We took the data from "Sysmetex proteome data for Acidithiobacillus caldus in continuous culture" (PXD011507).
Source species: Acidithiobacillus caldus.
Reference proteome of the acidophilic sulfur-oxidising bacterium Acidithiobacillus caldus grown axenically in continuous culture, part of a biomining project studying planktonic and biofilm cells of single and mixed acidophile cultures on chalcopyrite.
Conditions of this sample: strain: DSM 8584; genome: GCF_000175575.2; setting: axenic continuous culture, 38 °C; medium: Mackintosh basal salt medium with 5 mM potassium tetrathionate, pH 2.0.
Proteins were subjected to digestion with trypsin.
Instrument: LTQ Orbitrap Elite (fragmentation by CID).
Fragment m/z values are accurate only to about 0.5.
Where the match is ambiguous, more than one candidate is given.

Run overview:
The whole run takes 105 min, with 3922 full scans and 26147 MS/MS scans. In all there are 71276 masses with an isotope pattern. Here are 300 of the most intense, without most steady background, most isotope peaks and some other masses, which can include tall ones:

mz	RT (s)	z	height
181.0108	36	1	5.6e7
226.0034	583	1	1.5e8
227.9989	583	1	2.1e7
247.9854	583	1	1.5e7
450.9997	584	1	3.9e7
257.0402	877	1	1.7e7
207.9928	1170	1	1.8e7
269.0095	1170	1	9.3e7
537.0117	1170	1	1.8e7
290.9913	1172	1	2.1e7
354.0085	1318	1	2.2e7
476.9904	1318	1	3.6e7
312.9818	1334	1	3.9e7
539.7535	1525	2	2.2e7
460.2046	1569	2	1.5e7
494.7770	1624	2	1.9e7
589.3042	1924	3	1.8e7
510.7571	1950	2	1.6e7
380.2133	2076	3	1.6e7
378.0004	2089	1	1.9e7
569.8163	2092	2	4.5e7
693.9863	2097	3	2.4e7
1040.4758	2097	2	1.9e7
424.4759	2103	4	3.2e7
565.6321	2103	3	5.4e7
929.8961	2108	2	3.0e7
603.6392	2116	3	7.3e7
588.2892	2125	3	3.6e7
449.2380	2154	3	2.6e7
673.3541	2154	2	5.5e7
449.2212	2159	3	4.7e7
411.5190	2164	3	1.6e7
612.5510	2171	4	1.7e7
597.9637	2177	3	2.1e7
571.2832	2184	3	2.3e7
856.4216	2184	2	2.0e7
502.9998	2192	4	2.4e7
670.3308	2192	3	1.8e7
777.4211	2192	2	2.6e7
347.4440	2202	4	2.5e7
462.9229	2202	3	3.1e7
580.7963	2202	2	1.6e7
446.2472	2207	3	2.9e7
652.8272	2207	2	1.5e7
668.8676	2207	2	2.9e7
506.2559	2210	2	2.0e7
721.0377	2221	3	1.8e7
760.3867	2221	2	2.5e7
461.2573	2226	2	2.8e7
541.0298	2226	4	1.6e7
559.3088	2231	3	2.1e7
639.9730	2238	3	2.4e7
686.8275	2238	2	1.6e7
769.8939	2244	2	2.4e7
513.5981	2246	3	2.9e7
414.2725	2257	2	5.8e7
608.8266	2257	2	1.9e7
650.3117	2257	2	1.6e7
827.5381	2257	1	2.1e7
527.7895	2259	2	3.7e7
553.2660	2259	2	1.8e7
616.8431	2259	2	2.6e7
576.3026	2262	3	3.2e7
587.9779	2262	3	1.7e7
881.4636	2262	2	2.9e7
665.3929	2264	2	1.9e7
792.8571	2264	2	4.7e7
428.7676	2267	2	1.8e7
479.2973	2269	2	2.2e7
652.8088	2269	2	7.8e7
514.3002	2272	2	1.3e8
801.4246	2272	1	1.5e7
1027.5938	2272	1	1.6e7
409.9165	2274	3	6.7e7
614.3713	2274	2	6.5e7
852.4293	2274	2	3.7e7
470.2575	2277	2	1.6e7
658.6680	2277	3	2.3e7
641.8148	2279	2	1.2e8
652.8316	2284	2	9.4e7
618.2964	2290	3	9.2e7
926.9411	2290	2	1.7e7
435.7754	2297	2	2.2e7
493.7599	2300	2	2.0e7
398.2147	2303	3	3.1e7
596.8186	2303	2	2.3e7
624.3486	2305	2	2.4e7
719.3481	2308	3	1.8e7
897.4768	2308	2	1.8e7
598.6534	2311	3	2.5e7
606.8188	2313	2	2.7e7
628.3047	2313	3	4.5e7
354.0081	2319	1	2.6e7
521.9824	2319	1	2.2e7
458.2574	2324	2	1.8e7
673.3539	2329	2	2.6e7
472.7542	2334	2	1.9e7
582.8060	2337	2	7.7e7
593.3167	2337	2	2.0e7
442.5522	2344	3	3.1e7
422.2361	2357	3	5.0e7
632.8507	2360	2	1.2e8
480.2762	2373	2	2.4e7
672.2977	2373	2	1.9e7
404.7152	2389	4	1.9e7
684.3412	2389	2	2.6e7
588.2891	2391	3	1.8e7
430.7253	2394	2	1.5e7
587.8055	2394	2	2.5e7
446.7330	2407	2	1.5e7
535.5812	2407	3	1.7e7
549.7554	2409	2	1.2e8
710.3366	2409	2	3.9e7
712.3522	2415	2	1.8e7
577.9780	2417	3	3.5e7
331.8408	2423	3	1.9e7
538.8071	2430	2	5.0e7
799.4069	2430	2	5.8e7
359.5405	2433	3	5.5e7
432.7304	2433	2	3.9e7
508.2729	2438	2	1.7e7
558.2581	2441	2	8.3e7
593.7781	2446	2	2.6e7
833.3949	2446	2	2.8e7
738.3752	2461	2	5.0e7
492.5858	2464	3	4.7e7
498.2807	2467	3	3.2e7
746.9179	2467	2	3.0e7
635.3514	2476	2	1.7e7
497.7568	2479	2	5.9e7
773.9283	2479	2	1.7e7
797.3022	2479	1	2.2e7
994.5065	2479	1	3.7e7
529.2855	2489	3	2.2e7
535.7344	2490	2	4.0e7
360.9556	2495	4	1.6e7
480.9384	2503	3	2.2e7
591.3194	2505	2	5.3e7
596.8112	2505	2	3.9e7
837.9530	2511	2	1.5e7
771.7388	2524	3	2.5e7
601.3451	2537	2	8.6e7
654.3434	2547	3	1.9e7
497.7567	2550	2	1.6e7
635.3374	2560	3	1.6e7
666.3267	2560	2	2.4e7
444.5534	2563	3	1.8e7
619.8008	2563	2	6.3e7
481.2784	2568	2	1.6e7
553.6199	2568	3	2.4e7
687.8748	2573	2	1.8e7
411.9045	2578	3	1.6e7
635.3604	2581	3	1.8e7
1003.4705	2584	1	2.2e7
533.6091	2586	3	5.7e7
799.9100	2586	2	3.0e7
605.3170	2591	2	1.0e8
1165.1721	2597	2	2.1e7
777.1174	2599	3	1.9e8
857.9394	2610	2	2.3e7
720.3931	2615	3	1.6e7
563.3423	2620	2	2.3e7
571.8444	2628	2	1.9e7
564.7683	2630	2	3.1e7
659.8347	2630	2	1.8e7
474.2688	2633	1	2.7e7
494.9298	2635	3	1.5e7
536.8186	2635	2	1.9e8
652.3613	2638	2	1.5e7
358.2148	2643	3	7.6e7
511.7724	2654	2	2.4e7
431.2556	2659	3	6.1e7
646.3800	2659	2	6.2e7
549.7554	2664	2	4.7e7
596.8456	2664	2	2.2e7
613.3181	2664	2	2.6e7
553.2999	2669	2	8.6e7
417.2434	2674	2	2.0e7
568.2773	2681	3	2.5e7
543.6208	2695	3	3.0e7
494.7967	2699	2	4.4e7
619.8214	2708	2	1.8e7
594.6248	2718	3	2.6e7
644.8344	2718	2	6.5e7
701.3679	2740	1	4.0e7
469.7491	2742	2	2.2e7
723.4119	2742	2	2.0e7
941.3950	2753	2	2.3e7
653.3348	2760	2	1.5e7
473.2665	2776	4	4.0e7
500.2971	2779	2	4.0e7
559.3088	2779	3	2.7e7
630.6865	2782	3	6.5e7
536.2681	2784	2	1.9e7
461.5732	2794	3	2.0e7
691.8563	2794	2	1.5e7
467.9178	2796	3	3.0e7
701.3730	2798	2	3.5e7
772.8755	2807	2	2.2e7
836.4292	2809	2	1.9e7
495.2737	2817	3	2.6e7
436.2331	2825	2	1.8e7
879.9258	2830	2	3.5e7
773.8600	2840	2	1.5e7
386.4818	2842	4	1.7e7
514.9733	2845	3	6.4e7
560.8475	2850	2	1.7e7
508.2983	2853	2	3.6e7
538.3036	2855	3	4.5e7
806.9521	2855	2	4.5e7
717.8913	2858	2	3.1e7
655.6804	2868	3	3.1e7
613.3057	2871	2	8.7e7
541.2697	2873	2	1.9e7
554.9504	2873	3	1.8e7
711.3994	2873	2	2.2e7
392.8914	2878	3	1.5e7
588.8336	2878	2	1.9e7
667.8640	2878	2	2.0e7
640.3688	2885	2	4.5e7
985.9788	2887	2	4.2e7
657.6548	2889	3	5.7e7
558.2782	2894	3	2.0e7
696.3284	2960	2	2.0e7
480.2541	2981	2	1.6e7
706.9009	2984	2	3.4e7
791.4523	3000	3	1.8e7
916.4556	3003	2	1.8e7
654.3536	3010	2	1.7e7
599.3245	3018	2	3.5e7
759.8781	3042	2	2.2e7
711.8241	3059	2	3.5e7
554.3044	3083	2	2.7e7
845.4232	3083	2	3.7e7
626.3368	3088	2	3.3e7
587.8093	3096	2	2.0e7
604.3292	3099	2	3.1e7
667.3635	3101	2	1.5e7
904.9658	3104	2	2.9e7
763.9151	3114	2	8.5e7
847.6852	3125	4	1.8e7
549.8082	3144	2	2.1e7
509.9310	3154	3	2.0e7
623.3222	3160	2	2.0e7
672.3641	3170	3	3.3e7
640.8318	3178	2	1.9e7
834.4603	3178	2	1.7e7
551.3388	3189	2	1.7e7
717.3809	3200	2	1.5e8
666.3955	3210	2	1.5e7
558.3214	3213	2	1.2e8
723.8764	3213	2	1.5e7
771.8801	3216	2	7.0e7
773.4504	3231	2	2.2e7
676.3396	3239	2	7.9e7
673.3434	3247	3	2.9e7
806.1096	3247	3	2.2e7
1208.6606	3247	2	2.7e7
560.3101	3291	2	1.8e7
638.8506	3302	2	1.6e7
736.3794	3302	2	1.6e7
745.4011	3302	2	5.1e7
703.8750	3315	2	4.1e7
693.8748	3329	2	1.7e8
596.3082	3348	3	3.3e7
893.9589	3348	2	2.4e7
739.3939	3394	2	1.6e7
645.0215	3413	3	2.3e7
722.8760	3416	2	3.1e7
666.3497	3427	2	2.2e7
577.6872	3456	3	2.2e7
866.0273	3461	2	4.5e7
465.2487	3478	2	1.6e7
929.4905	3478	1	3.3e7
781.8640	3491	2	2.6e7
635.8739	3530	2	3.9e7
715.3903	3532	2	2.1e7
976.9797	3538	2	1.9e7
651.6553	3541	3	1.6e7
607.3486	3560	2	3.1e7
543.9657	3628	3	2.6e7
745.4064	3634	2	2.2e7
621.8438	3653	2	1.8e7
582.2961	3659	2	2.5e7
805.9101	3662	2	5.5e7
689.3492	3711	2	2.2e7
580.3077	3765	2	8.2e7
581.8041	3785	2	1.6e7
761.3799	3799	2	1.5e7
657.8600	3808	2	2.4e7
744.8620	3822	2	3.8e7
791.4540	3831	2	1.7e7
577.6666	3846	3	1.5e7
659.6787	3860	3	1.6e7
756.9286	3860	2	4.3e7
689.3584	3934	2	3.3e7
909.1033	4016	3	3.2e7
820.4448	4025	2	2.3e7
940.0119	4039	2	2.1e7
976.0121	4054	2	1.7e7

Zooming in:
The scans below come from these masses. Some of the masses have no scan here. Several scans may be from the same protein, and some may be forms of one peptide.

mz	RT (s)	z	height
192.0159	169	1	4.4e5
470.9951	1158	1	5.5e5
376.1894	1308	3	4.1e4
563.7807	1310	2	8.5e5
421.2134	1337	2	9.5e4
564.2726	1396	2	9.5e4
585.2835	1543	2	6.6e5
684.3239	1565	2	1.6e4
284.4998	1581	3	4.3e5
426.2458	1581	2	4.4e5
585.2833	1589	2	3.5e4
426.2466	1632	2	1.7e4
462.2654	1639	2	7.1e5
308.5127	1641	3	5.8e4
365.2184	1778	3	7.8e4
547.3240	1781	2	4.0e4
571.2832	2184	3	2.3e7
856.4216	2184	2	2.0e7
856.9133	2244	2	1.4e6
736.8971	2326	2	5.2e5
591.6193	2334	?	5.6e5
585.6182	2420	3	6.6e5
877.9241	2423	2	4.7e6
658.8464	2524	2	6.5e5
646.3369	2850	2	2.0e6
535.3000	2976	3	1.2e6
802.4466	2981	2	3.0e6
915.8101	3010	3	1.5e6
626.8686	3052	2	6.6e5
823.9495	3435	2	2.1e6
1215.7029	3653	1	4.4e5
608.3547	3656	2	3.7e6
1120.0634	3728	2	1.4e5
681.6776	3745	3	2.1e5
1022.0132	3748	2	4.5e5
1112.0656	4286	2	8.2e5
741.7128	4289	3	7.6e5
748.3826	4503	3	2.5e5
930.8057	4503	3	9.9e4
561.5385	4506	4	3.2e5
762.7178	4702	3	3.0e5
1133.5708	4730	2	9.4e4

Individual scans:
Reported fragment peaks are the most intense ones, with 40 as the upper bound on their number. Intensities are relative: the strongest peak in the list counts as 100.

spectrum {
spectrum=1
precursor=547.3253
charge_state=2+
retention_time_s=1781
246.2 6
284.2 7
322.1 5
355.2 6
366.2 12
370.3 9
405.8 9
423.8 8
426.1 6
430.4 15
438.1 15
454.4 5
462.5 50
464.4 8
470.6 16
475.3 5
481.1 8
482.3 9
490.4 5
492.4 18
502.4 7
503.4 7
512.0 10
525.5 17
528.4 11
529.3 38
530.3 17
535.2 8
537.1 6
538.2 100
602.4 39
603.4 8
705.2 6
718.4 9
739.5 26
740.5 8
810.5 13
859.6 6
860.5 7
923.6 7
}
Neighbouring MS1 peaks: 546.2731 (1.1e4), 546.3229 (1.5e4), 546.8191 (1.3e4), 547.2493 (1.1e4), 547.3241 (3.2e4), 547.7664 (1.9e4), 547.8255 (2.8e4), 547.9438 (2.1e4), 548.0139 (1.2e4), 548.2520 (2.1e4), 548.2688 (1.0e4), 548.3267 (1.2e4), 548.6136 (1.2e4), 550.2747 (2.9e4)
Match: AVLAHPTVASK
P(correct): 99%
Peak annotations:
602.4  y6
739.5  y7
370.3  y7²⁺
810.5  y8
405.8  y8²⁺
923.6  y9
462.5  y9²⁺
512.0  y10²⁺
284.2  b3
355.2  b4
492.4  b5
860.5  b9
464.4  a5
538.2  prec-H2O²⁺
603.4  y6 M+1
740.5  y7 M+1

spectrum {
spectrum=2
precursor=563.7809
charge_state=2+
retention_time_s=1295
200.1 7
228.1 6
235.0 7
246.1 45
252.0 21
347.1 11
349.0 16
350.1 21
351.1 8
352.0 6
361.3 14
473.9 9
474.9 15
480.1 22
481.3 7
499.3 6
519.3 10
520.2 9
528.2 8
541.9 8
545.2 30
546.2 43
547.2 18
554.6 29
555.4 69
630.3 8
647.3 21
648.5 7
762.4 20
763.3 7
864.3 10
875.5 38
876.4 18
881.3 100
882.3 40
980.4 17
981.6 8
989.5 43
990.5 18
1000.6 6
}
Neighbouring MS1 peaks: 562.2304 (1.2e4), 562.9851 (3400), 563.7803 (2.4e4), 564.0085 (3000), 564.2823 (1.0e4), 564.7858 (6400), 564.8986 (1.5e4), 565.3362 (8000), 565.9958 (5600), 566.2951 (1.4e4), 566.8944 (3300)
Match: HNLDQSADVK
P(correct): 99%
Peak annotations:
246.1  y2
361.3  y3
519.3  y5
647.3  y6
762.4  y7
875.5  y8
989.5  y9
252.0  b2
480.1  b4
881.3  b8
980.4  b9
228.1  y2-H2O
630.3  y6-NH3
235.0  b2-NH3
347.1  b3-H2O
864.3  b8-NH3
554.6  prec-H2O²⁺
481.3  b4 M+1
648.5  y6 M+1
763.3  y7 M+1
876.4  y8 M+1
882.3  b8 M+1
981.6  b9 M+1
990.5  y9 M+1

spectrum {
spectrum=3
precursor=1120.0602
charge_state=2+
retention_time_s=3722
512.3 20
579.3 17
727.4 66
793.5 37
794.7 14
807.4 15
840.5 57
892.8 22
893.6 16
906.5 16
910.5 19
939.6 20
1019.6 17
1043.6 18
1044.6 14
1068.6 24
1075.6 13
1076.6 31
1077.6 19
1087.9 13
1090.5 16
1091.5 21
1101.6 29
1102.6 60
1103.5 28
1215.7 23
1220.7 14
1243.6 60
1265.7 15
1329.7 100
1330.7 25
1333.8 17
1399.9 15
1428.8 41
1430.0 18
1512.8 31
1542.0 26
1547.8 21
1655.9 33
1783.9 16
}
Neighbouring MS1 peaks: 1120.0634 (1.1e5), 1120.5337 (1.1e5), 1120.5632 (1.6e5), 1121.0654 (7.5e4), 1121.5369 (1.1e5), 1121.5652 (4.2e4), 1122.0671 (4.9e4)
Match: EQVVQNLVNM[+15.9949]EVLSQYAMK
P(correct): 99%
Peak annotations:
512.3  y4
727.4  y6
840.5  y7
939.6  y8
1068.6  y9
1215.7  y10
1329.7  y11
1428.8  y12
1542.0  y13
1655.9  y14
1783.9  y15
892.8  y15²⁺
910.5  b8
1512.8  b13
793.5  b7-H2O
794.7  b7-H2O M+1
1330.7  y11 M+1
1430.0  y12 M+1

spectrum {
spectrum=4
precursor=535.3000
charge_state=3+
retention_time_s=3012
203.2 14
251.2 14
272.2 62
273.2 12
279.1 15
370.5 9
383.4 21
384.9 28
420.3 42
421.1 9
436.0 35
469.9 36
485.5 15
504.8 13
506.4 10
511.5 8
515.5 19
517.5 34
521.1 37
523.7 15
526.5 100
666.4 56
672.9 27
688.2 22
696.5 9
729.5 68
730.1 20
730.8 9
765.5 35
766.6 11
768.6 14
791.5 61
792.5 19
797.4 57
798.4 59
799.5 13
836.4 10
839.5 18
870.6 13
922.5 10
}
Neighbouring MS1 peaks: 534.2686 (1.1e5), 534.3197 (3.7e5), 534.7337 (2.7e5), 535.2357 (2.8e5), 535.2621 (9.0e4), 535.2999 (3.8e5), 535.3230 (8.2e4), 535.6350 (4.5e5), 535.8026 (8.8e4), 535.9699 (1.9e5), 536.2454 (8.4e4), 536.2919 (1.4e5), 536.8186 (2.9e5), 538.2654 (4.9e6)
Match: RQILADAAVDQYIK
P(correct): 90%
Peak annotations:
666.4  y5
765.5  y6
383.4  y6²⁺
836.4  y7
511.5  b4
768.6  b7
384.9  b7²⁺
839.5  b8
420.3  b8²⁺
469.9  b9²⁺
672.9  b12²⁺
729.5  b13²⁺
766.6  y6 M+1

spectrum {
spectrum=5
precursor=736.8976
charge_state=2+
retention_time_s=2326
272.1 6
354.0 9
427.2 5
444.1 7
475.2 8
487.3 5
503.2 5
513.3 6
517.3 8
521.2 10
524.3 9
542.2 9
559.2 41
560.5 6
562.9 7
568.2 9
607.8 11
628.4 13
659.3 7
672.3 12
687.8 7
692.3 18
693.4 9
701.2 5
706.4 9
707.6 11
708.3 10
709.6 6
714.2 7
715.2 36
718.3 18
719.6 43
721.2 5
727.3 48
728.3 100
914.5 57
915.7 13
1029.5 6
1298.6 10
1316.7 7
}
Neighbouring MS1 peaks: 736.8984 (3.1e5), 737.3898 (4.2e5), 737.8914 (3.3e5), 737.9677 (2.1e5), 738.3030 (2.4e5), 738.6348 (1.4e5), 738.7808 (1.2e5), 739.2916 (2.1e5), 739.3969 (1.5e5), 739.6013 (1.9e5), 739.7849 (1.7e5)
Match: RTGEDLAAGATALAR
P(correct): 90%
Peak annotations:
914.5  y10
1029.5  y11
1316.7  y14
444.1  b4
559.2  b5
672.3  b6
1298.6  b14
513.3  y5-H2O
427.2  b4-NH3
542.2  b5-NH3
728.3  prec-H2O²⁺

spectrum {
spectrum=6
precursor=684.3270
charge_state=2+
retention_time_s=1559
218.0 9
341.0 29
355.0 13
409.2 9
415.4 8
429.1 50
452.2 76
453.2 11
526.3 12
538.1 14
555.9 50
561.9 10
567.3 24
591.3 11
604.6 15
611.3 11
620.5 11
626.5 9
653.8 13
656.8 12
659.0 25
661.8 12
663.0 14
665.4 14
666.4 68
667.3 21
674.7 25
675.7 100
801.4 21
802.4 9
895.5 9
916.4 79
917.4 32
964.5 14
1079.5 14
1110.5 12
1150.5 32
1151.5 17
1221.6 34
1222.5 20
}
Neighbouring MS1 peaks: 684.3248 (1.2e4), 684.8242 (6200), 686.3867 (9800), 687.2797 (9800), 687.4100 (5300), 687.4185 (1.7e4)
Match: WASQGRDDYAAK
P(correct): 99%
Peak annotations:
218.0  y2
452.2  y4
567.3  y5
895.5  y8
1110.5  y10
555.9  y10²⁺
591.3  y11²⁺
801.4  b7
916.4  b8
1079.5  b9
1150.5  b10
1221.6  b11
611.3  b11²⁺
665.4  y6-NH3
675.7  prec-H2O²⁺
453.2  y4 M+1
802.4  b7 M+1
917.4  b8 M+1
1151.5  b10 M+1
1222.5  b11 M+1

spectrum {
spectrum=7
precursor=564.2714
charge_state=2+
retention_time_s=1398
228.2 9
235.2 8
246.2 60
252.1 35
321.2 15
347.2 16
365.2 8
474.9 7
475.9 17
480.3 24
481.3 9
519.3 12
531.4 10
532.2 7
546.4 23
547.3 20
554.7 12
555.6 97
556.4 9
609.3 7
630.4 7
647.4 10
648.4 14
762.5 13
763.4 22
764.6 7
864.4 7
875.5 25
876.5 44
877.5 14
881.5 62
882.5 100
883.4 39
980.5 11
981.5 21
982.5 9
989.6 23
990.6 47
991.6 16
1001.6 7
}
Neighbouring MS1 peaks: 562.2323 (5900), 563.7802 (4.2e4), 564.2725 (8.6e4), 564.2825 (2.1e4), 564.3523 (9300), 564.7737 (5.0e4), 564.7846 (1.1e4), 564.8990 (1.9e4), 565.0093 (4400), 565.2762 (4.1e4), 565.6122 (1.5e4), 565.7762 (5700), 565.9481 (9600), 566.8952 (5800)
Relative to scan 2, this peptide measures about 0.98 Da heavier. The peaks in common include that scan's b2, b4, y2 and y5.
Match: HNLDQ[+0.9840]SADVK
P(correct): 98%
Peak annotations:
246.2  y2
519.3  y5
648.4  y6
763.4  y7
876.5  y8
990.6  y9
252.1  b2
365.2  b3
480.3  b4
609.3  b5
882.5  b8
981.5  b9
228.2  y2-H2O
630.4  y6-H2O
235.2  b2-NH3
347.2  b3-H2O
864.4  b8-H2O
555.6  prec-H2O²⁺
481.3  b4 M+1
764.6  y7 M+1
877.5  y8 M+1
883.4  b8 M+1
982.5  b9 M+1
991.6  y9 M+1

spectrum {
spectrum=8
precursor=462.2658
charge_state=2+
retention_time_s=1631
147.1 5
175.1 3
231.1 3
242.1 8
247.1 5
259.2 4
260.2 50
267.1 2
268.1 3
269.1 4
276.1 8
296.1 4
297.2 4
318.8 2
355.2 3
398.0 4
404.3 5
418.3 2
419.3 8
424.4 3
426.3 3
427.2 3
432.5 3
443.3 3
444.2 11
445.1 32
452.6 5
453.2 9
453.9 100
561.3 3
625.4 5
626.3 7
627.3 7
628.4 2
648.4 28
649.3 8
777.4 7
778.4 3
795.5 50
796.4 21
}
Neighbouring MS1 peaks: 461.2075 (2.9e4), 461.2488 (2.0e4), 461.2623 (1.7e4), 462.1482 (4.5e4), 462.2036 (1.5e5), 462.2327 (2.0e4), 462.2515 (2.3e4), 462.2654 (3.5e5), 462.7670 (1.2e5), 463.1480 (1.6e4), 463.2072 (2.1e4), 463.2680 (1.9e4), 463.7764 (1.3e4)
Match: KFSTLAEK
P(correct): 99%
Peak annotations:
147.1  y1
561.3  y5
795.5  y7
443.3  y4-NH3
648.4  y6 or b6
453.2  prec-H2O²⁺
796.4  y7 M+1

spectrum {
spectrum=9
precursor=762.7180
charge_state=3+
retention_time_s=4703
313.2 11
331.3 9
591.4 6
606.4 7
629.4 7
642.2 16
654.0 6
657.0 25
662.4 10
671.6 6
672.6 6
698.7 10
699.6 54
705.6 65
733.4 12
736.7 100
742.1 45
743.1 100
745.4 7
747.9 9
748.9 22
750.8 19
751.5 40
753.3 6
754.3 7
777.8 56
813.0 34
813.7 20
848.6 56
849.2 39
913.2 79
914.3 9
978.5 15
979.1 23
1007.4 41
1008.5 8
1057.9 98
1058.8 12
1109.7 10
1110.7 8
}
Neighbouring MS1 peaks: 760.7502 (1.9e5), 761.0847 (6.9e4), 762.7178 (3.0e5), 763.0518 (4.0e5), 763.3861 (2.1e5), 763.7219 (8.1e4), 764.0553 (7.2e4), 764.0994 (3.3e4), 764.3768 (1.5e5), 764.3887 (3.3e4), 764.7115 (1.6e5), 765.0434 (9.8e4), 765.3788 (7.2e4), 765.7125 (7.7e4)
Match: [+43.0058]-ETGMEAAASLADLVQHLPHPR
P(correct): 80%
Peak annotations:
606.4  y10²⁺
642.2  y11²⁺
698.7  y12²⁺
742.1  y13²⁺
777.8  y14²⁺
813.0  y15²⁺
848.6  y16²⁺
913.2  y17²⁺
978.5  y18²⁺
1007.4  y19²⁺
1057.9  y20²⁺
705.6  y20³⁺
331.3  b3
591.4  b5
662.4  b6
733.4  b7
313.2  b3-H2O

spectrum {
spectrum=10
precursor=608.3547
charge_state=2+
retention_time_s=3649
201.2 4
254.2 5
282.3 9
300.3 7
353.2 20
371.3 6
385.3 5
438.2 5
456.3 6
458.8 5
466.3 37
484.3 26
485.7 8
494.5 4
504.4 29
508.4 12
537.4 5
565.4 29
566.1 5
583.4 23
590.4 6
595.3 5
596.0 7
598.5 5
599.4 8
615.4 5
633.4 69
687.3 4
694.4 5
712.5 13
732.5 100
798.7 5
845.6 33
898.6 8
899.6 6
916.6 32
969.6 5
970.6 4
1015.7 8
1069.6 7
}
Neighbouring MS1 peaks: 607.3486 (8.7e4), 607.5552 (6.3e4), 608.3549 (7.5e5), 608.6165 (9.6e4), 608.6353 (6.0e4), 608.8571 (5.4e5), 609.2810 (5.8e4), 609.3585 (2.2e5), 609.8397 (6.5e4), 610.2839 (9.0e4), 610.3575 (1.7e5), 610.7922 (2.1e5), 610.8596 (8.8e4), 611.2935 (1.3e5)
Match: EAVALVEPFLK
P(correct): 99%
Peak annotations:
504.4  y4
633.4  y5
732.5  y6
845.6  y7
916.6  y8
458.8  y8²⁺
1015.7  y9
508.4  y9²⁺
201.2  b2
300.3  b3
371.3  b4
484.3  b5
583.4  b6
712.5  b7
1069.6  b10
615.4  y5-H2O
898.6  y8-H2O
282.3  b3-H2O
353.2  b4-H2O
466.3  b5-H2O
565.4  b6-H2O
694.4  b7-H2O
456.3  a5
599.4  prec-H2O²⁺

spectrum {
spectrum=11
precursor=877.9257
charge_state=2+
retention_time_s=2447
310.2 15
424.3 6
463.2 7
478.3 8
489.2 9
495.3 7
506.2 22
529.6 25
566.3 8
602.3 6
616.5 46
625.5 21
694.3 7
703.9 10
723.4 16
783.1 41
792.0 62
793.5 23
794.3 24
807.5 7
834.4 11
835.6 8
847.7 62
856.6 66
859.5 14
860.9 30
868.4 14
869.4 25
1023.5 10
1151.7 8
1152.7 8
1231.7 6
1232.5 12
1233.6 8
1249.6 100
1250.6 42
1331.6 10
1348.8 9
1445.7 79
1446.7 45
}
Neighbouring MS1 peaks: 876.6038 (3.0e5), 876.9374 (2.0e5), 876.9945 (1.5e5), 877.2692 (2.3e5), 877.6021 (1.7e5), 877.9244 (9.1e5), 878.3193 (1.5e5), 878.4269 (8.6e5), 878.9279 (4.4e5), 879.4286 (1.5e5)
Match: [+43.0058]-EHPVPESEIQAAYNK
P(correct): 90%
Peak annotations:
424.3  y3
495.3  y4
566.3  y5
694.3  y6
807.5  y7
1023.5  y9
1249.6  y11
625.5  y11²⁺
1348.8  y12
1445.7  y13
723.4  y13²⁺
792.0  y14²⁺
310.2  b2
506.2  b4
1331.6  b12
1231.7  y11-H2O
616.5  y11-H2O²⁺
783.1  y14-H2O²⁺
489.2  b4-NH3
478.3  a4 or y4-NH3
1232.5  y11-NH3 or a11
1250.6  y11 M+1
1446.7  y13 M+1

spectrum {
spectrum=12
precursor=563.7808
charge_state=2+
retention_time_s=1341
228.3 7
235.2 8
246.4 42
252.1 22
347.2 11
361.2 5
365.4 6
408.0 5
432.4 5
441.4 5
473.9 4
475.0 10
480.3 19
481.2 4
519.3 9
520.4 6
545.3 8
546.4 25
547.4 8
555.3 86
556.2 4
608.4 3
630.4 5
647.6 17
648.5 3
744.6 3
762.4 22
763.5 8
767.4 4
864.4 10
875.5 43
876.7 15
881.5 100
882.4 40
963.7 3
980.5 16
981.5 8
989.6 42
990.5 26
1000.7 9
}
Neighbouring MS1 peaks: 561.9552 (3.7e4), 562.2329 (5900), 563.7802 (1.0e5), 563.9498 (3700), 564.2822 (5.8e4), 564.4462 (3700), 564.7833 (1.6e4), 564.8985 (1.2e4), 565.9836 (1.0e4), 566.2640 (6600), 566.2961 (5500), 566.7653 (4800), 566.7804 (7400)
The same precursor as scan 2. Recurring here: that scan's b9, y2, y3, y5, y6, y7, y8 and y9.
Match: HNLDQSADVK
P(correct): 99%
Peak annotations:
246.4  y2
361.2  y3
432.4  y4
519.3  y5
647.6  y6
762.4  y7
875.5  y8
989.6  y9
252.1  b2
365.4  b3
480.3  b4
608.4  b5
881.5  b8
980.5  b9
228.3  y2-H2O
630.4  y6-NH3
744.6  y7-H2O
235.2  b2-NH3
347.2  b3-H2O
864.4  b8-NH3
555.3  prec-H2O²⁺
481.2  b4 M+1
648.5  y6 M+1
763.5  y7 M+1
876.7  y8 M+1
882.4  b8 M+1
981.5  b9 M+1
990.5  y9 M+1

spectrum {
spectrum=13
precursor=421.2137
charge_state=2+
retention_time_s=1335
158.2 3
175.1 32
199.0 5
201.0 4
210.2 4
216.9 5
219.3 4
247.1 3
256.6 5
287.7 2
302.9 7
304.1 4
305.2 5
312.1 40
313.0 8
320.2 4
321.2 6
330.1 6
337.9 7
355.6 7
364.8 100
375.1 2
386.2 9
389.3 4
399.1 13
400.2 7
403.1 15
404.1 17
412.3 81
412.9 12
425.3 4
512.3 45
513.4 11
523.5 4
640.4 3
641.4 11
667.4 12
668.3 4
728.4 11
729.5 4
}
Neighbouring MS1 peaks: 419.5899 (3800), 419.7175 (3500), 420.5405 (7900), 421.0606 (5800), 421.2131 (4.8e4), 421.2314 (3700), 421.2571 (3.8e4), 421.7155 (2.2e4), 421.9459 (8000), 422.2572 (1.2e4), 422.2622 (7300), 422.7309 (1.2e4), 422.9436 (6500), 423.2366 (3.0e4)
Match: [+42.0106]-ASESLHR
P(correct): 99%
Peak annotations:
175.1  y1
312.1  y2
425.3  y3
512.3  y4
256.6  y4²⁺
641.4  y5
321.2  y5²⁺
728.4  y6
364.8  y6²⁺
201.0  b2
330.1  b3
667.4  b6
158.2  y1-NH3
399.1  b4-H2O
412.3  prec-H2O²⁺
513.4  y4 M+1
668.3  b6 M+1
729.5  y6 M+1

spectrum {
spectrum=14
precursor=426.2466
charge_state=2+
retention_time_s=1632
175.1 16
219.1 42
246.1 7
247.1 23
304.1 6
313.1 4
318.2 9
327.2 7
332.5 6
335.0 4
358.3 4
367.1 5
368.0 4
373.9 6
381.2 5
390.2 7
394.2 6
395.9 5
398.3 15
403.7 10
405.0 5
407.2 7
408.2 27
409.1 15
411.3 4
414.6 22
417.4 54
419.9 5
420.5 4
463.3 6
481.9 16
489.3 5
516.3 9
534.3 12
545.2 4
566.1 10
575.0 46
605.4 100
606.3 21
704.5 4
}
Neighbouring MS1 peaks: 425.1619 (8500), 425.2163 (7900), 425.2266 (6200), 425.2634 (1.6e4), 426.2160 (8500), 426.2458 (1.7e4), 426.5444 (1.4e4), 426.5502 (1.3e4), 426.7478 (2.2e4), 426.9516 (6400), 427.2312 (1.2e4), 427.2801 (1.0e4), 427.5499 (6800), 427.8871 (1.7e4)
Match: FVAAMGKK
P(correct): 99%
Peak annotations:
463.3  y4
534.3  y5
605.4  y6
704.5  y7
247.1  b2
318.2  b3
516.3  y5-H2O
219.1  a2
417.4  prec-H2O²⁺
606.3  y6 M+1

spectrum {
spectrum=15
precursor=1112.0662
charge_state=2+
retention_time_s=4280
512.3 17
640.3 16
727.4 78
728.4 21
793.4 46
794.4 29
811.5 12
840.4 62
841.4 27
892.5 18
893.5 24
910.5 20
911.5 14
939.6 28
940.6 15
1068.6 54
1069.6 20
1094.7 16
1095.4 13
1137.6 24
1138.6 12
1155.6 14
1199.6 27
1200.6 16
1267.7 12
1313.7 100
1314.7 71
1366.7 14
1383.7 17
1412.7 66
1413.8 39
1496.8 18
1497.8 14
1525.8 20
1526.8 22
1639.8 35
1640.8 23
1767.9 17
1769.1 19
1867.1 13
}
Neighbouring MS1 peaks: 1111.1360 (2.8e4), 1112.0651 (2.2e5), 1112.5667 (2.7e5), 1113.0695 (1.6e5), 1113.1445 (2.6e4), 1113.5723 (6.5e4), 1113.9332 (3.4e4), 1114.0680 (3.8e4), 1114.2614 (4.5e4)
Compared with scan 3, the neutral mass is about 15.99 Da lighter. Recurring here: that scan's b8, y4, y6, y7, y8 and y9. Shifted by that mass: that scan's b13 to 1496.8, y10 to 1199.6, y11 to 1313.7, y12 to 1412.7, y13 to 1525.8.
Match: EQVVQNLVNMEVLSQYAMK
P(correct): 99%
Peak annotations:
512.3  y4
640.3  y5
727.4  y6
840.4  y7
939.6  y8
1068.6  y9
1199.6  y10
1313.7  y11
1412.7  y12
1525.8  y13
1639.8  y14
1767.9  y15
1867.1  y16
811.5  b7
910.5  b8
1155.6  b10
1383.7  b12
1496.8  b13
793.4  b7-H2O
892.5  b8-H2O
893.5  b8-NH3
1137.6  b10-H2O
1267.7  b11-NH3
1366.7  b12-NH3
728.4  y6 M+1
841.4  y7 M+1
911.5  b8 M+1
940.6  y8 M+1
1069.6  y9 M+1
1200.6  y10 M+1
1314.7  y11 M+1
1413.8  y12 M+1
1497.8  b13 M+1
1526.8  y13 M+1
1640.8  y14 M+1

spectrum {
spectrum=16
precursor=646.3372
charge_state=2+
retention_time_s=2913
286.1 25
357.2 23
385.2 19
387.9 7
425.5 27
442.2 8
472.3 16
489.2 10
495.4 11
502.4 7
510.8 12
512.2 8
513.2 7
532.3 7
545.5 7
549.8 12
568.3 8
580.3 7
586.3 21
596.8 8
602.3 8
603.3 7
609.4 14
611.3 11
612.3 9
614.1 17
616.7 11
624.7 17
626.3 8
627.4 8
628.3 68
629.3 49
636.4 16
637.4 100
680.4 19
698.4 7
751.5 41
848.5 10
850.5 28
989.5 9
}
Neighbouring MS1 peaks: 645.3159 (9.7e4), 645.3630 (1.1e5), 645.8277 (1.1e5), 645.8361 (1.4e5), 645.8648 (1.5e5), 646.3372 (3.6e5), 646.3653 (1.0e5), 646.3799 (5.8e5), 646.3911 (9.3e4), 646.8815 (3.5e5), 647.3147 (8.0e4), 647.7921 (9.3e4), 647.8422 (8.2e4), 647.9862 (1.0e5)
Match: MGLSGFSVSHLR picked at isotope +1
P(correct): 99%
Peak annotations:
425.5  y3
512.2  y4
611.3  y5
698.4  y6
989.5  y9
580.3  y11²⁺
680.4  b7
502.4  b10²⁺
848.5  b9-H2O
495.4  y9²⁺ or y4-NH3

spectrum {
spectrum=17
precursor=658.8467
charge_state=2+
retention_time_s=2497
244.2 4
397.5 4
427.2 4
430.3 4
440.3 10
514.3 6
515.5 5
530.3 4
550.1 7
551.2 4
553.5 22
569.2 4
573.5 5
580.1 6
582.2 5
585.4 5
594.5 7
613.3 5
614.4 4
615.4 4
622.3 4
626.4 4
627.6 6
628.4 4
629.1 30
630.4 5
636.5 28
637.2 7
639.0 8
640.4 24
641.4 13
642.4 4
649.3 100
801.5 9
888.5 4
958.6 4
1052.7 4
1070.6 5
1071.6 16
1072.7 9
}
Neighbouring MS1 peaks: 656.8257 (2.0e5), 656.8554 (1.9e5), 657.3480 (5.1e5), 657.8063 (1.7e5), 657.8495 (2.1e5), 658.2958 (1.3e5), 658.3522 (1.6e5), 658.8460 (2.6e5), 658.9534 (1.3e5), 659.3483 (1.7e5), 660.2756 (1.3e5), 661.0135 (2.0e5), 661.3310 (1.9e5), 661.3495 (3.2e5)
Match: TGEDLAAGATALAR
P(correct): 90%
Peak annotations:
430.3  y4
801.5  y9
958.6  b11
1071.6  b12
514.3  y5-NH3
585.4  y6-NH3
569.2  b6-H2O
640.4  b7-H2O
630.4  a7
641.4  b7-H2O M+1
1072.7  b12 M+1

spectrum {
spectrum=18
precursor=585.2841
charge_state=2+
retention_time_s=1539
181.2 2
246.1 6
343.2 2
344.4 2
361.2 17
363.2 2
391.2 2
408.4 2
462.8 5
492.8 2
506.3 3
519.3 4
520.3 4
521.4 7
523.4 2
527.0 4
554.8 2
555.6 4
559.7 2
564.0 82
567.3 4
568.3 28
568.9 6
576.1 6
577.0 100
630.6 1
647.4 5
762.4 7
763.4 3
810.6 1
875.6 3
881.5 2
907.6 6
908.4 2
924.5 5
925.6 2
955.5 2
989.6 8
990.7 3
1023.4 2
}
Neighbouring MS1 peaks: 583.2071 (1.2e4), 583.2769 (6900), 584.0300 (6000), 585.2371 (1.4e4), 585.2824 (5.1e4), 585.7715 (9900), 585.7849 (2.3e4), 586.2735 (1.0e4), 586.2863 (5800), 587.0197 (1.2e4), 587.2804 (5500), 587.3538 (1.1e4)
Compared with scan 2, the neutral mass is about 43.01 Da heavier. Shared peaks include that scan's y2, y3, y5, y6, y7, y8 and y9. Moved by the same mass: that scan's b4 to 523.4, b8 to 924.5.
Match: [+43.0058]-HNLDQSADVK
P(correct): 90%
Peak annotations:
246.1  y2
361.2  y3
519.3  y5
647.4  y6
762.4  y7
875.6  y8
989.6  y9
181.2  b1
523.4  b4
924.5  b8
462.8  b8²⁺
391.2  b3-NH3
506.3  b4-NH3
763.4  y7 M+1
925.6  b8 M+1
990.7  y9 M+1

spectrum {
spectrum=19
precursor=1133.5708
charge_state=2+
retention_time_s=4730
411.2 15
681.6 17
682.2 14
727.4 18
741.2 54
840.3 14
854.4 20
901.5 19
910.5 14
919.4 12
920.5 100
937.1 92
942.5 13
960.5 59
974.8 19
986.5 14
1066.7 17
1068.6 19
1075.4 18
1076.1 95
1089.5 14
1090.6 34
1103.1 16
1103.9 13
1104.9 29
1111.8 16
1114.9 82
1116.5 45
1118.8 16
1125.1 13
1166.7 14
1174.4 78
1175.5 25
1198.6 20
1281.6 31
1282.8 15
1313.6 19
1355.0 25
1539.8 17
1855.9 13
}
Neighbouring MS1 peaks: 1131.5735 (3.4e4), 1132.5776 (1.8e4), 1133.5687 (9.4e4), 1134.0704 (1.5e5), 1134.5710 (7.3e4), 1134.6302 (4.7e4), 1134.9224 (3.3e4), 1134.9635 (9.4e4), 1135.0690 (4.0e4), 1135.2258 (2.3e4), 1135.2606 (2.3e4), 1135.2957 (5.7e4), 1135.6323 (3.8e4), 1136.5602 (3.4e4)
Match: [+43.0058]-EQVVQNLVNMEVLSQYAMK
P(correct): 40%
Peak annotations:
727.4  y6
840.3  y7
1068.6  y9
1313.6  y11
741.2  b6
854.4  b7
1198.6  b10
1539.8  b13

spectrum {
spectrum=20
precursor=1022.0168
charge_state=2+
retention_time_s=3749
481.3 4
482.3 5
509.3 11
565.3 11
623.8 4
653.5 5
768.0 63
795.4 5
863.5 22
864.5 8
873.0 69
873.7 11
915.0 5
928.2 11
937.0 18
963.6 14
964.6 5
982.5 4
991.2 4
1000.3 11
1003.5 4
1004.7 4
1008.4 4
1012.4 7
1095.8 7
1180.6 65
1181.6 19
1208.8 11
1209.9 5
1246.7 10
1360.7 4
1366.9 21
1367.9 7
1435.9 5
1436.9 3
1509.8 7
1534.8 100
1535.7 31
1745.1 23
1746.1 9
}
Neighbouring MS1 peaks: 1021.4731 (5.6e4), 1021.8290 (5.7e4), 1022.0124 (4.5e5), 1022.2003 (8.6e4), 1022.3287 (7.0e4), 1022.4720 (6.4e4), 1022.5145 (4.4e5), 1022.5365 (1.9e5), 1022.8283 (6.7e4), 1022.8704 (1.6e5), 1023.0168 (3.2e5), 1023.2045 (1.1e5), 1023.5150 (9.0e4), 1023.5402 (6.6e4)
Match: AVQPIPAWPNSAMDGYGLR
P(correct): 90%
Peak annotations:
565.3  y5
1180.6  y11
1534.8  y14
768.0  y14²⁺
1745.1  y16
873.0  y16²⁺
937.0  y17²⁺
509.3  b5
863.5  b8
928.2  y17-H2O²⁺
481.3  a5
864.5  b8 M+1
1181.6  y11 M+1
1746.1  y16 M+1

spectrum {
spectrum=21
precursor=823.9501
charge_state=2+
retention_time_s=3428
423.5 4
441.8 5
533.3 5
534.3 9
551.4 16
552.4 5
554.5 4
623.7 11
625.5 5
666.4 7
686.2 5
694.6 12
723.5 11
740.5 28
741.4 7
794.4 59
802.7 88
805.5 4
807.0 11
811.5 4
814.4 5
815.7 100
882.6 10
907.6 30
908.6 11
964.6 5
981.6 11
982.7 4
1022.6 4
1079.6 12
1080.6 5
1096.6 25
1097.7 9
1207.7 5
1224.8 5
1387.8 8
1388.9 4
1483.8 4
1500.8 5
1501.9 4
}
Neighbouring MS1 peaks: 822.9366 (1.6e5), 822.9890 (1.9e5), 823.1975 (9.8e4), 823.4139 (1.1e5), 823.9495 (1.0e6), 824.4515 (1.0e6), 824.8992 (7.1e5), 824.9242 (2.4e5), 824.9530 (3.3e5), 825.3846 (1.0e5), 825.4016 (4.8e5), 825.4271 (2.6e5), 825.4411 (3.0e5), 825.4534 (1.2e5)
Compared with scan 4, the neutral mass is about 43.01 Da heavier. Shared peaks include scan 4's y5. Moved by the same mass, divided by the ion's charge: that scan's b4 to 554.5, b7 to 811.5, b8 to 882.6, b8²⁺ to 441.8, b12²⁺ to 694.6.
Match: [+43.0058]-RQILADAAVDQYIK
P(correct): 60%
Peak annotations:
551.4  y4
666.4  y5
907.6  y8
1022.6  y9
554.5  b4
625.5  b5
740.5  b6
811.5  b7
882.6  b8
441.8  b8²⁺
981.6  b9
1096.6  b10
1224.8  b11
1387.8  b12
694.6  b12²⁺
1500.8  b13
533.3  y4-H2O
534.3  y4-NH3
723.5  b6-NH3
794.4  b7-NH3
964.6  b9-NH3
1079.6  b10-NH3
1207.7  b11-NH3
1483.8  b13-NH3
552.4  y4 M+1
741.4  b6 M+1
908.6  y8 M+1
982.7  b9 M+1
1080.6  b10-NH3 M+1
1097.7  b10 M+1
1388.9  b12 M+1
1501.9  b13 M+1

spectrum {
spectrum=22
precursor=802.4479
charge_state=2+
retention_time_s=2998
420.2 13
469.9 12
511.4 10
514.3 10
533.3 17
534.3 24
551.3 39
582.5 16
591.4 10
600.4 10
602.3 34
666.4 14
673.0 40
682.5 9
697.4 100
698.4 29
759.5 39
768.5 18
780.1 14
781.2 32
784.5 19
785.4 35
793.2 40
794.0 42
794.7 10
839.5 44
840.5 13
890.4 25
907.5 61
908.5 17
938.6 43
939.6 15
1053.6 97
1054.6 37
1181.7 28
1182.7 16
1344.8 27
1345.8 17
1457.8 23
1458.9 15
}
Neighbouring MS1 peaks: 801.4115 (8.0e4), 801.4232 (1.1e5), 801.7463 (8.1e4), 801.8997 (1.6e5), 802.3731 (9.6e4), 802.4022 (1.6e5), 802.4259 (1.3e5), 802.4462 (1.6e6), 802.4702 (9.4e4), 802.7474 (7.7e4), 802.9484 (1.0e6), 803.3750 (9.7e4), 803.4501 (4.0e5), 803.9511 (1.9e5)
The same neutral mass as scan 4, in a different charge state and at about the same time. The peaks in common include scan 4's b4, b7, b8, b8²⁺, b9²⁺, b12²⁺ and y5.
Match: RQILADAAVDQYIK
P(correct): 99%
Peak annotations:
551.3  y4
666.4  y5
907.5  y8
511.4  b4
582.5  b5
697.4  b6
768.5  b7
839.5  b8
420.2  b8²⁺
938.6  b9
469.9  b9²⁺
1053.6  b10
1181.7  b11
591.4  b11²⁺
1344.8  b12
673.0  b12²⁺
1457.8  b13
533.3  y4-H2O
534.3  y4-NH3
793.2  prec-H2O²⁺
698.4  b6 M+1
840.5  b8 M+1
908.5  y8 M+1
939.6  b9 M+1
1054.6  b10 M+1
1182.7  b11 M+1
1345.8  b12 M+1
1458.9  b13 M+1

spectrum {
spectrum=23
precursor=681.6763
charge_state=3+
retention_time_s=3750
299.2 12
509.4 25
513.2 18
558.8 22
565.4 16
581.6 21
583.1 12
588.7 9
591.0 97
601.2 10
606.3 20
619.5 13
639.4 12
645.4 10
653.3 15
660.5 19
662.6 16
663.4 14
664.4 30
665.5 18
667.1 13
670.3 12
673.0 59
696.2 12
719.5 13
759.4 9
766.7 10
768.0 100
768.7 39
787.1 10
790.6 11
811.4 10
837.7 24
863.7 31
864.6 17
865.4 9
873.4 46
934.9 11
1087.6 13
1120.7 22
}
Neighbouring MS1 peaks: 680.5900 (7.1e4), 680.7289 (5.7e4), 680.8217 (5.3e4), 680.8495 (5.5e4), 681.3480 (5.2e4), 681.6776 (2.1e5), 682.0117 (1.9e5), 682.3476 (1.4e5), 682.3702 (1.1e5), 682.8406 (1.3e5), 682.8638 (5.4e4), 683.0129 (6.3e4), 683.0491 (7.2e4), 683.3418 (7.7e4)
The same neutral mass as scan 20, in a different charge state and at about the same time. Recurring here: that scan's b5, b8, y5 and y14²⁺.
Match: AVQPIPAWPNSAMDGYGLR
P(correct): 90%
Peak annotations:
565.4  y5
811.4  y7
591.0  y11²⁺
719.5  y13²⁺
768.0  y14²⁺
299.2  b3
509.4  b5
606.3  b6
863.7  b8
581.6  b11²⁺
768.7  b15²⁺
934.9  b18²⁺
660.5  b7-NH3
864.6  b8 M+1

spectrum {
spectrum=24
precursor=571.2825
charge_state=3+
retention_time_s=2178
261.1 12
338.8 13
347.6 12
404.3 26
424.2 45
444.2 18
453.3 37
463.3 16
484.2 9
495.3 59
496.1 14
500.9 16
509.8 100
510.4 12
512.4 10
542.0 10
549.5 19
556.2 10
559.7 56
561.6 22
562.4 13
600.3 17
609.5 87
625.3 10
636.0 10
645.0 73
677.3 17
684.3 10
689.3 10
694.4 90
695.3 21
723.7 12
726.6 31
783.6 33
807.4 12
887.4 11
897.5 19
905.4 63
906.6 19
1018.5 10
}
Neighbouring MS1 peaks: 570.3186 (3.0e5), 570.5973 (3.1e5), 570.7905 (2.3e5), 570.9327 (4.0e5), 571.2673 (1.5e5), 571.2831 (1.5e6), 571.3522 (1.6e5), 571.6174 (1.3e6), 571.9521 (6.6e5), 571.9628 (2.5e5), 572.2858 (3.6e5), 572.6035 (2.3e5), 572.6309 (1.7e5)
Against scan 11, this peptide measures about 43.01 Da lighter. The peaks in common include that scan's y3, y4, y6, y7, y11²⁺ and y13²⁺. Moved by the same mass: scan 11's b4 to 463.3.
Match: EHPVPESEIQAAYNK
P(correct): 99%
Peak annotations:
261.1  y2
424.2  y3
495.3  y4
694.4  y6
807.4  y7
404.3  y7²⁺
512.4  y9²⁺
625.3  y11²⁺
723.7  y13²⁺
463.3  b4
689.3  b6
905.4  b8
453.3  b8²⁺
1018.5  b9
509.8  b9²⁺
609.5  b11²⁺
645.0  b12²⁺
726.6  b13²⁺
783.6  b14²⁺
677.3  y6-NH3
887.4  b8-H2O
444.2  b8-H2O²⁺
500.9  b9-H2O²⁺
600.3  b11-H2O²⁺
636.0  b12-H2O²⁺
695.3  y6 M+1
906.6  b8 M+1

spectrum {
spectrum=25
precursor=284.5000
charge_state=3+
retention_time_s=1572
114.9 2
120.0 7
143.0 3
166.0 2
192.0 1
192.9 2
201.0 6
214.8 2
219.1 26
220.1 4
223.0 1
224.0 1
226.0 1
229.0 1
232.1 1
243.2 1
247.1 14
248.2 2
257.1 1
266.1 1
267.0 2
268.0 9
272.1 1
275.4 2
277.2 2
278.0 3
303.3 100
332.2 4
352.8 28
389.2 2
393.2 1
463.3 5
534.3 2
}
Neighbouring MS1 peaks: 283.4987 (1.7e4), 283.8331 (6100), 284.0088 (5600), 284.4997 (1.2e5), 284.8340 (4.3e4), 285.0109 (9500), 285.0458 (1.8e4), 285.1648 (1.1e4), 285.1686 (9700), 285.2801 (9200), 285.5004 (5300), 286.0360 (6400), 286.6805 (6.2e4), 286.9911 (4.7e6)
Match: FVAAMGKK
P(correct): 99%
Peak annotations:
332.2  y3
463.3  y4
268.0  y5²⁺
303.3  y6²⁺
352.8  y7²⁺
247.1  b2
219.1  a2

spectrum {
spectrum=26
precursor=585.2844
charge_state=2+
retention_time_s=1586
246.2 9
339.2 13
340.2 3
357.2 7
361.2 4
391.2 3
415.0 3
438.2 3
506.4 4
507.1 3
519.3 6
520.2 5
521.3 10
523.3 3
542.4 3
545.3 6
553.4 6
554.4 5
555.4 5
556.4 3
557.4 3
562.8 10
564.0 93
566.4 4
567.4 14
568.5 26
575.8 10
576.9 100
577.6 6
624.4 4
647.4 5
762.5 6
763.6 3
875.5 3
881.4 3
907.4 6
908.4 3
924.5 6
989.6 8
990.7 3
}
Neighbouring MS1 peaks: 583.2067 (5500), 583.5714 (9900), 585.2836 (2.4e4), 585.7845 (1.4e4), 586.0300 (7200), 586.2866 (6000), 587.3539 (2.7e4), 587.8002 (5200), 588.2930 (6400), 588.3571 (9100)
The same precursor as scan 18. Recurring here: that scan's b8, y2, y3, y5, y6, y7, y8 and y9.
Match: [+43.0058]-HNLDQSADVK
P(correct): 90%
Peak annotations:
246.2  y2
361.2  y3
519.3  y5
647.4  y6
762.5  y7
875.5  y8
989.6  y9
523.3  b4
924.5  b8
391.2  b3-NH3
506.4  b4-NH3
907.4  b8-NH3
575.8  prec-H2O²⁺
763.6  y7 M+1
908.4  b8-NH3 M+1
990.7  y9 M+1

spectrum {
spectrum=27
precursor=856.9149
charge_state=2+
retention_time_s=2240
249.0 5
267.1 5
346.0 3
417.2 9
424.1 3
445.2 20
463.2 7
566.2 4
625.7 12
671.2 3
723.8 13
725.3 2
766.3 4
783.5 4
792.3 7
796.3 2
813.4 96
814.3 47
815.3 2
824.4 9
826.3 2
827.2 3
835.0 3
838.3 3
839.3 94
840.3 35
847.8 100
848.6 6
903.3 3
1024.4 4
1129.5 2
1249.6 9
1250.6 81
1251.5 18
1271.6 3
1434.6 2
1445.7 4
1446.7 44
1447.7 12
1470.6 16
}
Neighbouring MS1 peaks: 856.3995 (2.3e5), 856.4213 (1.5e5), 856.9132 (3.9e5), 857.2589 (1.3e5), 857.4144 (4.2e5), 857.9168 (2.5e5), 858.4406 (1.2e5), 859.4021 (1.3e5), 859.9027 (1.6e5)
Compared with scan 24, the neutral mass is about 0.99 Da heavier. Shared peaks include that scan's b4, y3, y11²⁺ and y13²⁺.
Match: EHPVPESEIQ[+0.9840]AAYNK
P(correct): 95%
Peak annotations:
424.1  y3
566.2  y5
1024.4  y9
1250.6  y11
625.7  y11²⁺
1446.7  y13
723.8  y13²⁺
792.3  y14²⁺
267.1  b2
463.2  b4
783.5  y14-H2O²⁺
249.0  b2-H2O
346.0  b3-H2O
445.2  b4-H2O
671.2  b6-H2O
1129.5  b10-H2O
1271.6  b12-H2O
1434.6  b13-H2O
847.8  prec-H2O²⁺
1251.5  y11 M+1
1447.7  y13 M+1

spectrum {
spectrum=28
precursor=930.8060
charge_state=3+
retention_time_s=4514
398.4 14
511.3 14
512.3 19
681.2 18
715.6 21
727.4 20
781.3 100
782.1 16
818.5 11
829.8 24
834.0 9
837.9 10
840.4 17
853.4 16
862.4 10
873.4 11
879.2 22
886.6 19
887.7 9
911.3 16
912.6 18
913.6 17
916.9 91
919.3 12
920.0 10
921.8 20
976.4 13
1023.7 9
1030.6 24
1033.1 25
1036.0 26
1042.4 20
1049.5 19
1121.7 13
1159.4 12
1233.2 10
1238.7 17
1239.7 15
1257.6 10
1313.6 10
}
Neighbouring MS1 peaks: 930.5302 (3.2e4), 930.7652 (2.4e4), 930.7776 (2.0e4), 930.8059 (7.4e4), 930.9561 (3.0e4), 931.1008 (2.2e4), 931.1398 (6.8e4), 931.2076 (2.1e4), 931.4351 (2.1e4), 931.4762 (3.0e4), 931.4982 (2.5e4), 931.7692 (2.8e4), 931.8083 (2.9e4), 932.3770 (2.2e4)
Against scan 15, the neutral mass is about 567.28 Da heavier. Shared peaks include that scan's y4, y6, y7 and y11.
Match: EPNAREQVVQNLVNMEVLSQYAMK
P(correct): 90%
Peak annotations:
512.3  y4
727.4  y6
840.4  y7
1313.6  y11
976.4  b17²⁺
1257.6  b22²⁺
1023.7  b9 or b18-H2O²⁺

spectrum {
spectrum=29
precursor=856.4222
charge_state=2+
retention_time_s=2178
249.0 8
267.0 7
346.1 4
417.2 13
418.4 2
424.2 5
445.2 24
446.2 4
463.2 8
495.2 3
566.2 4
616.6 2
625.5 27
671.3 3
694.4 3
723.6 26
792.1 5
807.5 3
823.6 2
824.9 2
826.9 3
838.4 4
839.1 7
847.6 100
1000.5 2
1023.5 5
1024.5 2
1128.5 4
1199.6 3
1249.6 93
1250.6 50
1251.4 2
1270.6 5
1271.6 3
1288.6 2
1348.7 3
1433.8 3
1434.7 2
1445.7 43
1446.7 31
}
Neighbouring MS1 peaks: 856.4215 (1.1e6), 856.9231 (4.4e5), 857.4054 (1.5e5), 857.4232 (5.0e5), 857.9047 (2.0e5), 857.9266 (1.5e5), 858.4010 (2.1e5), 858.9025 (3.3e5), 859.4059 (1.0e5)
The same neutral mass as scan 24, in a different charge state and at about the same time. The peaks in common include that scan's b4, y3, y4, y6, y7, y11²⁺ and y13²⁺.
Match: EHPVPESEIQAAYNK
P(correct): 99%
Peak annotations:
424.2  y3
495.2  y4
566.2  y5
694.4  y6
807.5  y7
1023.5  y9
1249.6  y11
625.5  y11²⁺
1348.7  y12
1445.7  y13
723.6  y13²⁺
267.0  b2
463.2  b4
1288.6  b12
249.0  b2-H2O
346.1  b3-H2O
445.2  b4-H2O
671.3  b6-H2O
1000.5  b9-H2O
1128.5  b10-H2O
1199.6  b11-H2O
1270.6  b12-H2O
1433.8  b13-H2O
1434.7  b13-NH3
847.6  prec-H2O²⁺
1024.5  y9 M+1
1250.6  y11 M+1
1446.7  y13 M+1

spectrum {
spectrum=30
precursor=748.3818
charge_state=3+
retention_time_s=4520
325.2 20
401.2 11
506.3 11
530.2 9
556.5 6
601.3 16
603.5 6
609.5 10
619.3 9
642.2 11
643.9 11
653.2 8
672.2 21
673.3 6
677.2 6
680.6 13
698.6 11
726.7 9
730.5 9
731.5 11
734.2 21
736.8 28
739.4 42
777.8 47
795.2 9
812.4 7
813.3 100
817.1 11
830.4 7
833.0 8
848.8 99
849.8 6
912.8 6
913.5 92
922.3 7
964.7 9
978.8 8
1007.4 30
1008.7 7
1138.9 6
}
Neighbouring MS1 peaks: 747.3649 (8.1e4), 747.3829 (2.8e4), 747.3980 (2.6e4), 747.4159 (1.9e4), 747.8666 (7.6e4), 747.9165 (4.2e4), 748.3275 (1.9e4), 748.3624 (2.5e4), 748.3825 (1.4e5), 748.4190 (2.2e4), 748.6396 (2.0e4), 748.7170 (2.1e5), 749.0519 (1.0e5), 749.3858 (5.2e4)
Match: ETGMEAAASLADLVQHLPHPR
P(correct): 90%
Peak annotations:
506.3  y4
642.2  y11²⁺
698.6  y12²⁺
777.8  y14²⁺
848.8  y16²⁺
913.5  y17²⁺
978.8  y18²⁺
1007.4  y19²⁺
680.6  b14²⁺
739.4  y6-NH3
401.2  b4-H2O
530.2  b5-H2O
830.4  b9-H2O
601.3  b6-H2O or y5-H2O
619.3  b6 or y5
813.3  y15²⁺ or b16²⁺

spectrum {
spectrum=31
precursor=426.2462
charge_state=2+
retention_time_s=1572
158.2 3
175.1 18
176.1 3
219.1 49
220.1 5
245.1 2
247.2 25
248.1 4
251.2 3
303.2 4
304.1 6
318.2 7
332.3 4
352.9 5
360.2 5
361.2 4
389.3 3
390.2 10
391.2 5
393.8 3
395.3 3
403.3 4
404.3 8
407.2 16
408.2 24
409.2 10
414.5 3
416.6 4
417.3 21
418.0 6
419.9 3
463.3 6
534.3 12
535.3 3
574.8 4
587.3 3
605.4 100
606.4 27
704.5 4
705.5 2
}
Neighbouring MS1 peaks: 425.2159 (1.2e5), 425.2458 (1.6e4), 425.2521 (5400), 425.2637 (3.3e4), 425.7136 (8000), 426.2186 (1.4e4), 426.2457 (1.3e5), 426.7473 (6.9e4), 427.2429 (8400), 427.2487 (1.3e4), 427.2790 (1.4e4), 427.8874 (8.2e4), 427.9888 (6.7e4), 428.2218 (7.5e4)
The same neutral mass as scan 25, at another charge and at about the same time. Recurring here: that scan's b2, y3, y4 and y6²⁺.
Match: FVAAMGKK
P(correct): 99%
Peak annotations:
332.3  y3
463.3  y4
534.3  y5
605.4  y6
303.2  y6²⁺
704.5  y7
247.2  b2
318.2  b3
389.3  b4
587.3  y6-H2O
219.1  a2
417.3  prec-H2O²⁺
535.3  y5 M+1
606.4  y6 M+1

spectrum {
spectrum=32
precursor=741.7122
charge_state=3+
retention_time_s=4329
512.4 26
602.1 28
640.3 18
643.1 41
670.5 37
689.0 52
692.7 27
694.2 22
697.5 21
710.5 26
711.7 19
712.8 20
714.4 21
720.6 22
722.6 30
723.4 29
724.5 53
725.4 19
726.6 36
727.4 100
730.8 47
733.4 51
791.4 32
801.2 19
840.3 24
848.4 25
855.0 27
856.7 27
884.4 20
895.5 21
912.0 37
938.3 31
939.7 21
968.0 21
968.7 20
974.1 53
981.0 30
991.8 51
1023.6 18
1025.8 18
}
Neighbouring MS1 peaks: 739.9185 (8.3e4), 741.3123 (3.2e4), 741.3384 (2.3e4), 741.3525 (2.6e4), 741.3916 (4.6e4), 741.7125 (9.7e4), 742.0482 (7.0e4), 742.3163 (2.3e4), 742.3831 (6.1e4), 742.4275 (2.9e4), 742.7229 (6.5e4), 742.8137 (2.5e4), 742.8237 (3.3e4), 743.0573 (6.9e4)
Same neutral mass as scan 15, at another charge. The peaks in common include scan 15's y4, y5, y6, y7 and y8.
Match: EQVVQNLVNMEVLSQYAMK
P(correct): 90%
Peak annotations:
512.4  y4
640.3  y5
727.4  y6
840.3  y7
939.7  y8
884.4  y15²⁺
643.1  b11²⁺
692.7  b12²⁺
856.7  b15²⁺
938.3  b16²⁺

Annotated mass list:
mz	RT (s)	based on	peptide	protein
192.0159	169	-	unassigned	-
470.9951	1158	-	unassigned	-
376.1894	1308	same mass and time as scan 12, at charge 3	HNLDQSADVK	peptidylprolyl isomerase (A0A1E7YXN6)
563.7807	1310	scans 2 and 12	HNLDQSADVK	peptidylprolyl isomerase (A0A1E7YXN6)
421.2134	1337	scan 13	[+42.0106]-ASESLHR	purL
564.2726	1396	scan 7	HNLDQ[+0.9840]SADVK	peptidylprolyl isomerase (A0A1E7YXN6)
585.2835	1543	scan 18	[+43.0058]-HNLDQSADVK	peptidylprolyl isomerase (A0A1E7YXN6)
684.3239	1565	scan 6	WASQGRDDYAAK	6-phosphogluconate dehydrogenase (Decarboxylating) (A0A1E7YR05)
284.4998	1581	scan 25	FVAAMGKK	peptidylprolyl isomerase (A0A1E7YXN6)
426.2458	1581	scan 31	FVAAMGKK	peptidylprolyl isomerase (A0A1E7YXN6)
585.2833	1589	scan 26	[+43.0058]-HNLDQSADVK	peptidylprolyl isomerase (A0A1E7YXN6)
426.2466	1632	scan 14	FVAAMGKK	peptidylprolyl isomerase (A0A1E7YXN6)
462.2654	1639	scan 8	KFSTLAEK	peptidylprolyl isomerase (A0A1E7YXN6)
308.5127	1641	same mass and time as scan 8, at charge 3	KFSTLAEK	peptidylprolyl isomerase (A0A1E7YXN6)
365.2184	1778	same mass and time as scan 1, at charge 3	AVLAHPTVASK	purL
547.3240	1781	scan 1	AVLAHPTVASK	purL
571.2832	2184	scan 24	EHPVPESEIQAAYNK	peptidylprolyl isomerase (A0A1E7YXN6)
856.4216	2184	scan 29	EHPVPESEIQAAYNK	peptidylprolyl isomerase (A0A1E7YXN6)
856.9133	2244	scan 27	EHPVPESEIQ[+0.9840]AAYNK	peptidylprolyl isomerase (A0A1E7YXN6)
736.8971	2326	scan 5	RTGEDLAAGATALAR	Molybdopterin molybdenumtransferase (A0A1E7YRL6)
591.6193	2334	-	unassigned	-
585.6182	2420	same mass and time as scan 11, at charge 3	[+43.0058]-EHPVPESEIQAAYNK	peptidylprolyl isomerase (A0A1E7YXN6)
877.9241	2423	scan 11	[+43.0058]-EHPVPESEIQAAYNK	peptidylprolyl isomerase (A0A1E7YXN6)
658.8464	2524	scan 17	TGEDLAAGATALAR	Molybdopterin molybdenumtransferase (A0A1E7YRL6)
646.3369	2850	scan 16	MGLSGFSVSHLR picked at isotope +1	purL
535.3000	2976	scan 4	RQILADAAVDQYIK	peptidylprolyl isomerase (A0A1E7YXN6)
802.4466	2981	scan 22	RQILADAAVDQYIK	peptidylprolyl isomerase (A0A1E7YXN6)
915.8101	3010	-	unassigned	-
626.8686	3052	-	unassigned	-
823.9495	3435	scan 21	[+43.0058]-RQILADAAVDQYIK (uncertain)	peptidylprolyl isomerase (A0A1E7YXN6), if the peptide is right
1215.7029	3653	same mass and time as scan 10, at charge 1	EAVALVEPFLK	6-phosphogluconate dehydrogenase (Decarboxylating) (A0A1E7YR05)
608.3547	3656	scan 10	EAVALVEPFLK	6-phosphogluconate dehydrogenase (Decarboxylating) (A0A1E7YR05)
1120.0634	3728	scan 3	EQVVQNLVNM[+15.9949]EVLSQYAMK	peptidylprolyl isomerase (A0A1E7YXN6)
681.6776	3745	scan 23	AVQPIPAWPNSAMDGYGLR	Molybdopterin molybdenumtransferase (A0A1E7YRL6)
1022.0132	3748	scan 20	AVQPIPAWPNSAMDGYGLR	Molybdopterin molybdenumtransferase (A0A1E7YRL6)
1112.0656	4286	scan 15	EQVVQNLVNMEVLSQYAMK	peptidylprolyl isomerase (A0A1E7YXN6)
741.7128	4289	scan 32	EQVVQNLVNMEVLSQYAMK	peptidylprolyl isomerase (A0A1E7YXN6)
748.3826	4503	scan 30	ETGMEAAASLADLVQHLPHPR	6-phosphogluconate dehydrogenase (Decarboxylating) (A0A1E7YR05)
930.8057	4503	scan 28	EPNAREQVVQNLVNMEVLSQYAMK	peptidylprolyl isomerase (A0A1E7YXN6)
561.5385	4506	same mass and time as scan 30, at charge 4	ETGMEAAASLADLVQHLPHPR	6-phosphogluconate dehydrogenase (Decarboxylating) (A0A1E7YR05)
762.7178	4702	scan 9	[+43.0058]-ETGMEAAASLADLVQHLPHPR (uncertain)	6-phosphogluconate dehydrogenase (Decarboxylating) (A0A1E7YR05), if the peptide is right
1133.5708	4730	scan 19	[+43.0058]-EQVVQNLVNMEVLSQYAMK (only a guess)	peptidylprolyl isomerase (A0A1E7YXN6), if the peptide is right

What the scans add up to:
- Scans 1, 13 and 16: 3 peptides of Phosphoribosylformylglycinamidine synthase (purL, A0A1E7YRE4). These scans cover residues 2-8, 340-351 and 645-655 of its 1291 residues.
- Scans 2, 3, 4, 7, 8, 11, 12, 14, 15, 18, 22, 24, 25, 26, 27, 28, 29, 31 and 32: 7 peptides of peptidylprolyl isomerase (BAE30_05410, A0A1E7YXN6). These scans cover residues 50-83, 91-127 and 154-161 of its 258 residues. Scans 19 and 21 may belong here too.
- Scans 5, 17, 20 and 23: 3 peptides of Molybdopterin molybdenumtransferase (BAE27_00610, A0A1E7YRL6). These scans cover residues 53-71 and 143-157 of its 412 residues.
- Scans 6, 10 and 30: 3 peptides of 6-phosphogluconate dehydrogenase (Decarboxylating) (BAE27_01610, A0A1E7YR05). These scans cover residues 45-65, 144-154 and 277-288 of its 306 residues. Scan 9 may belong here too.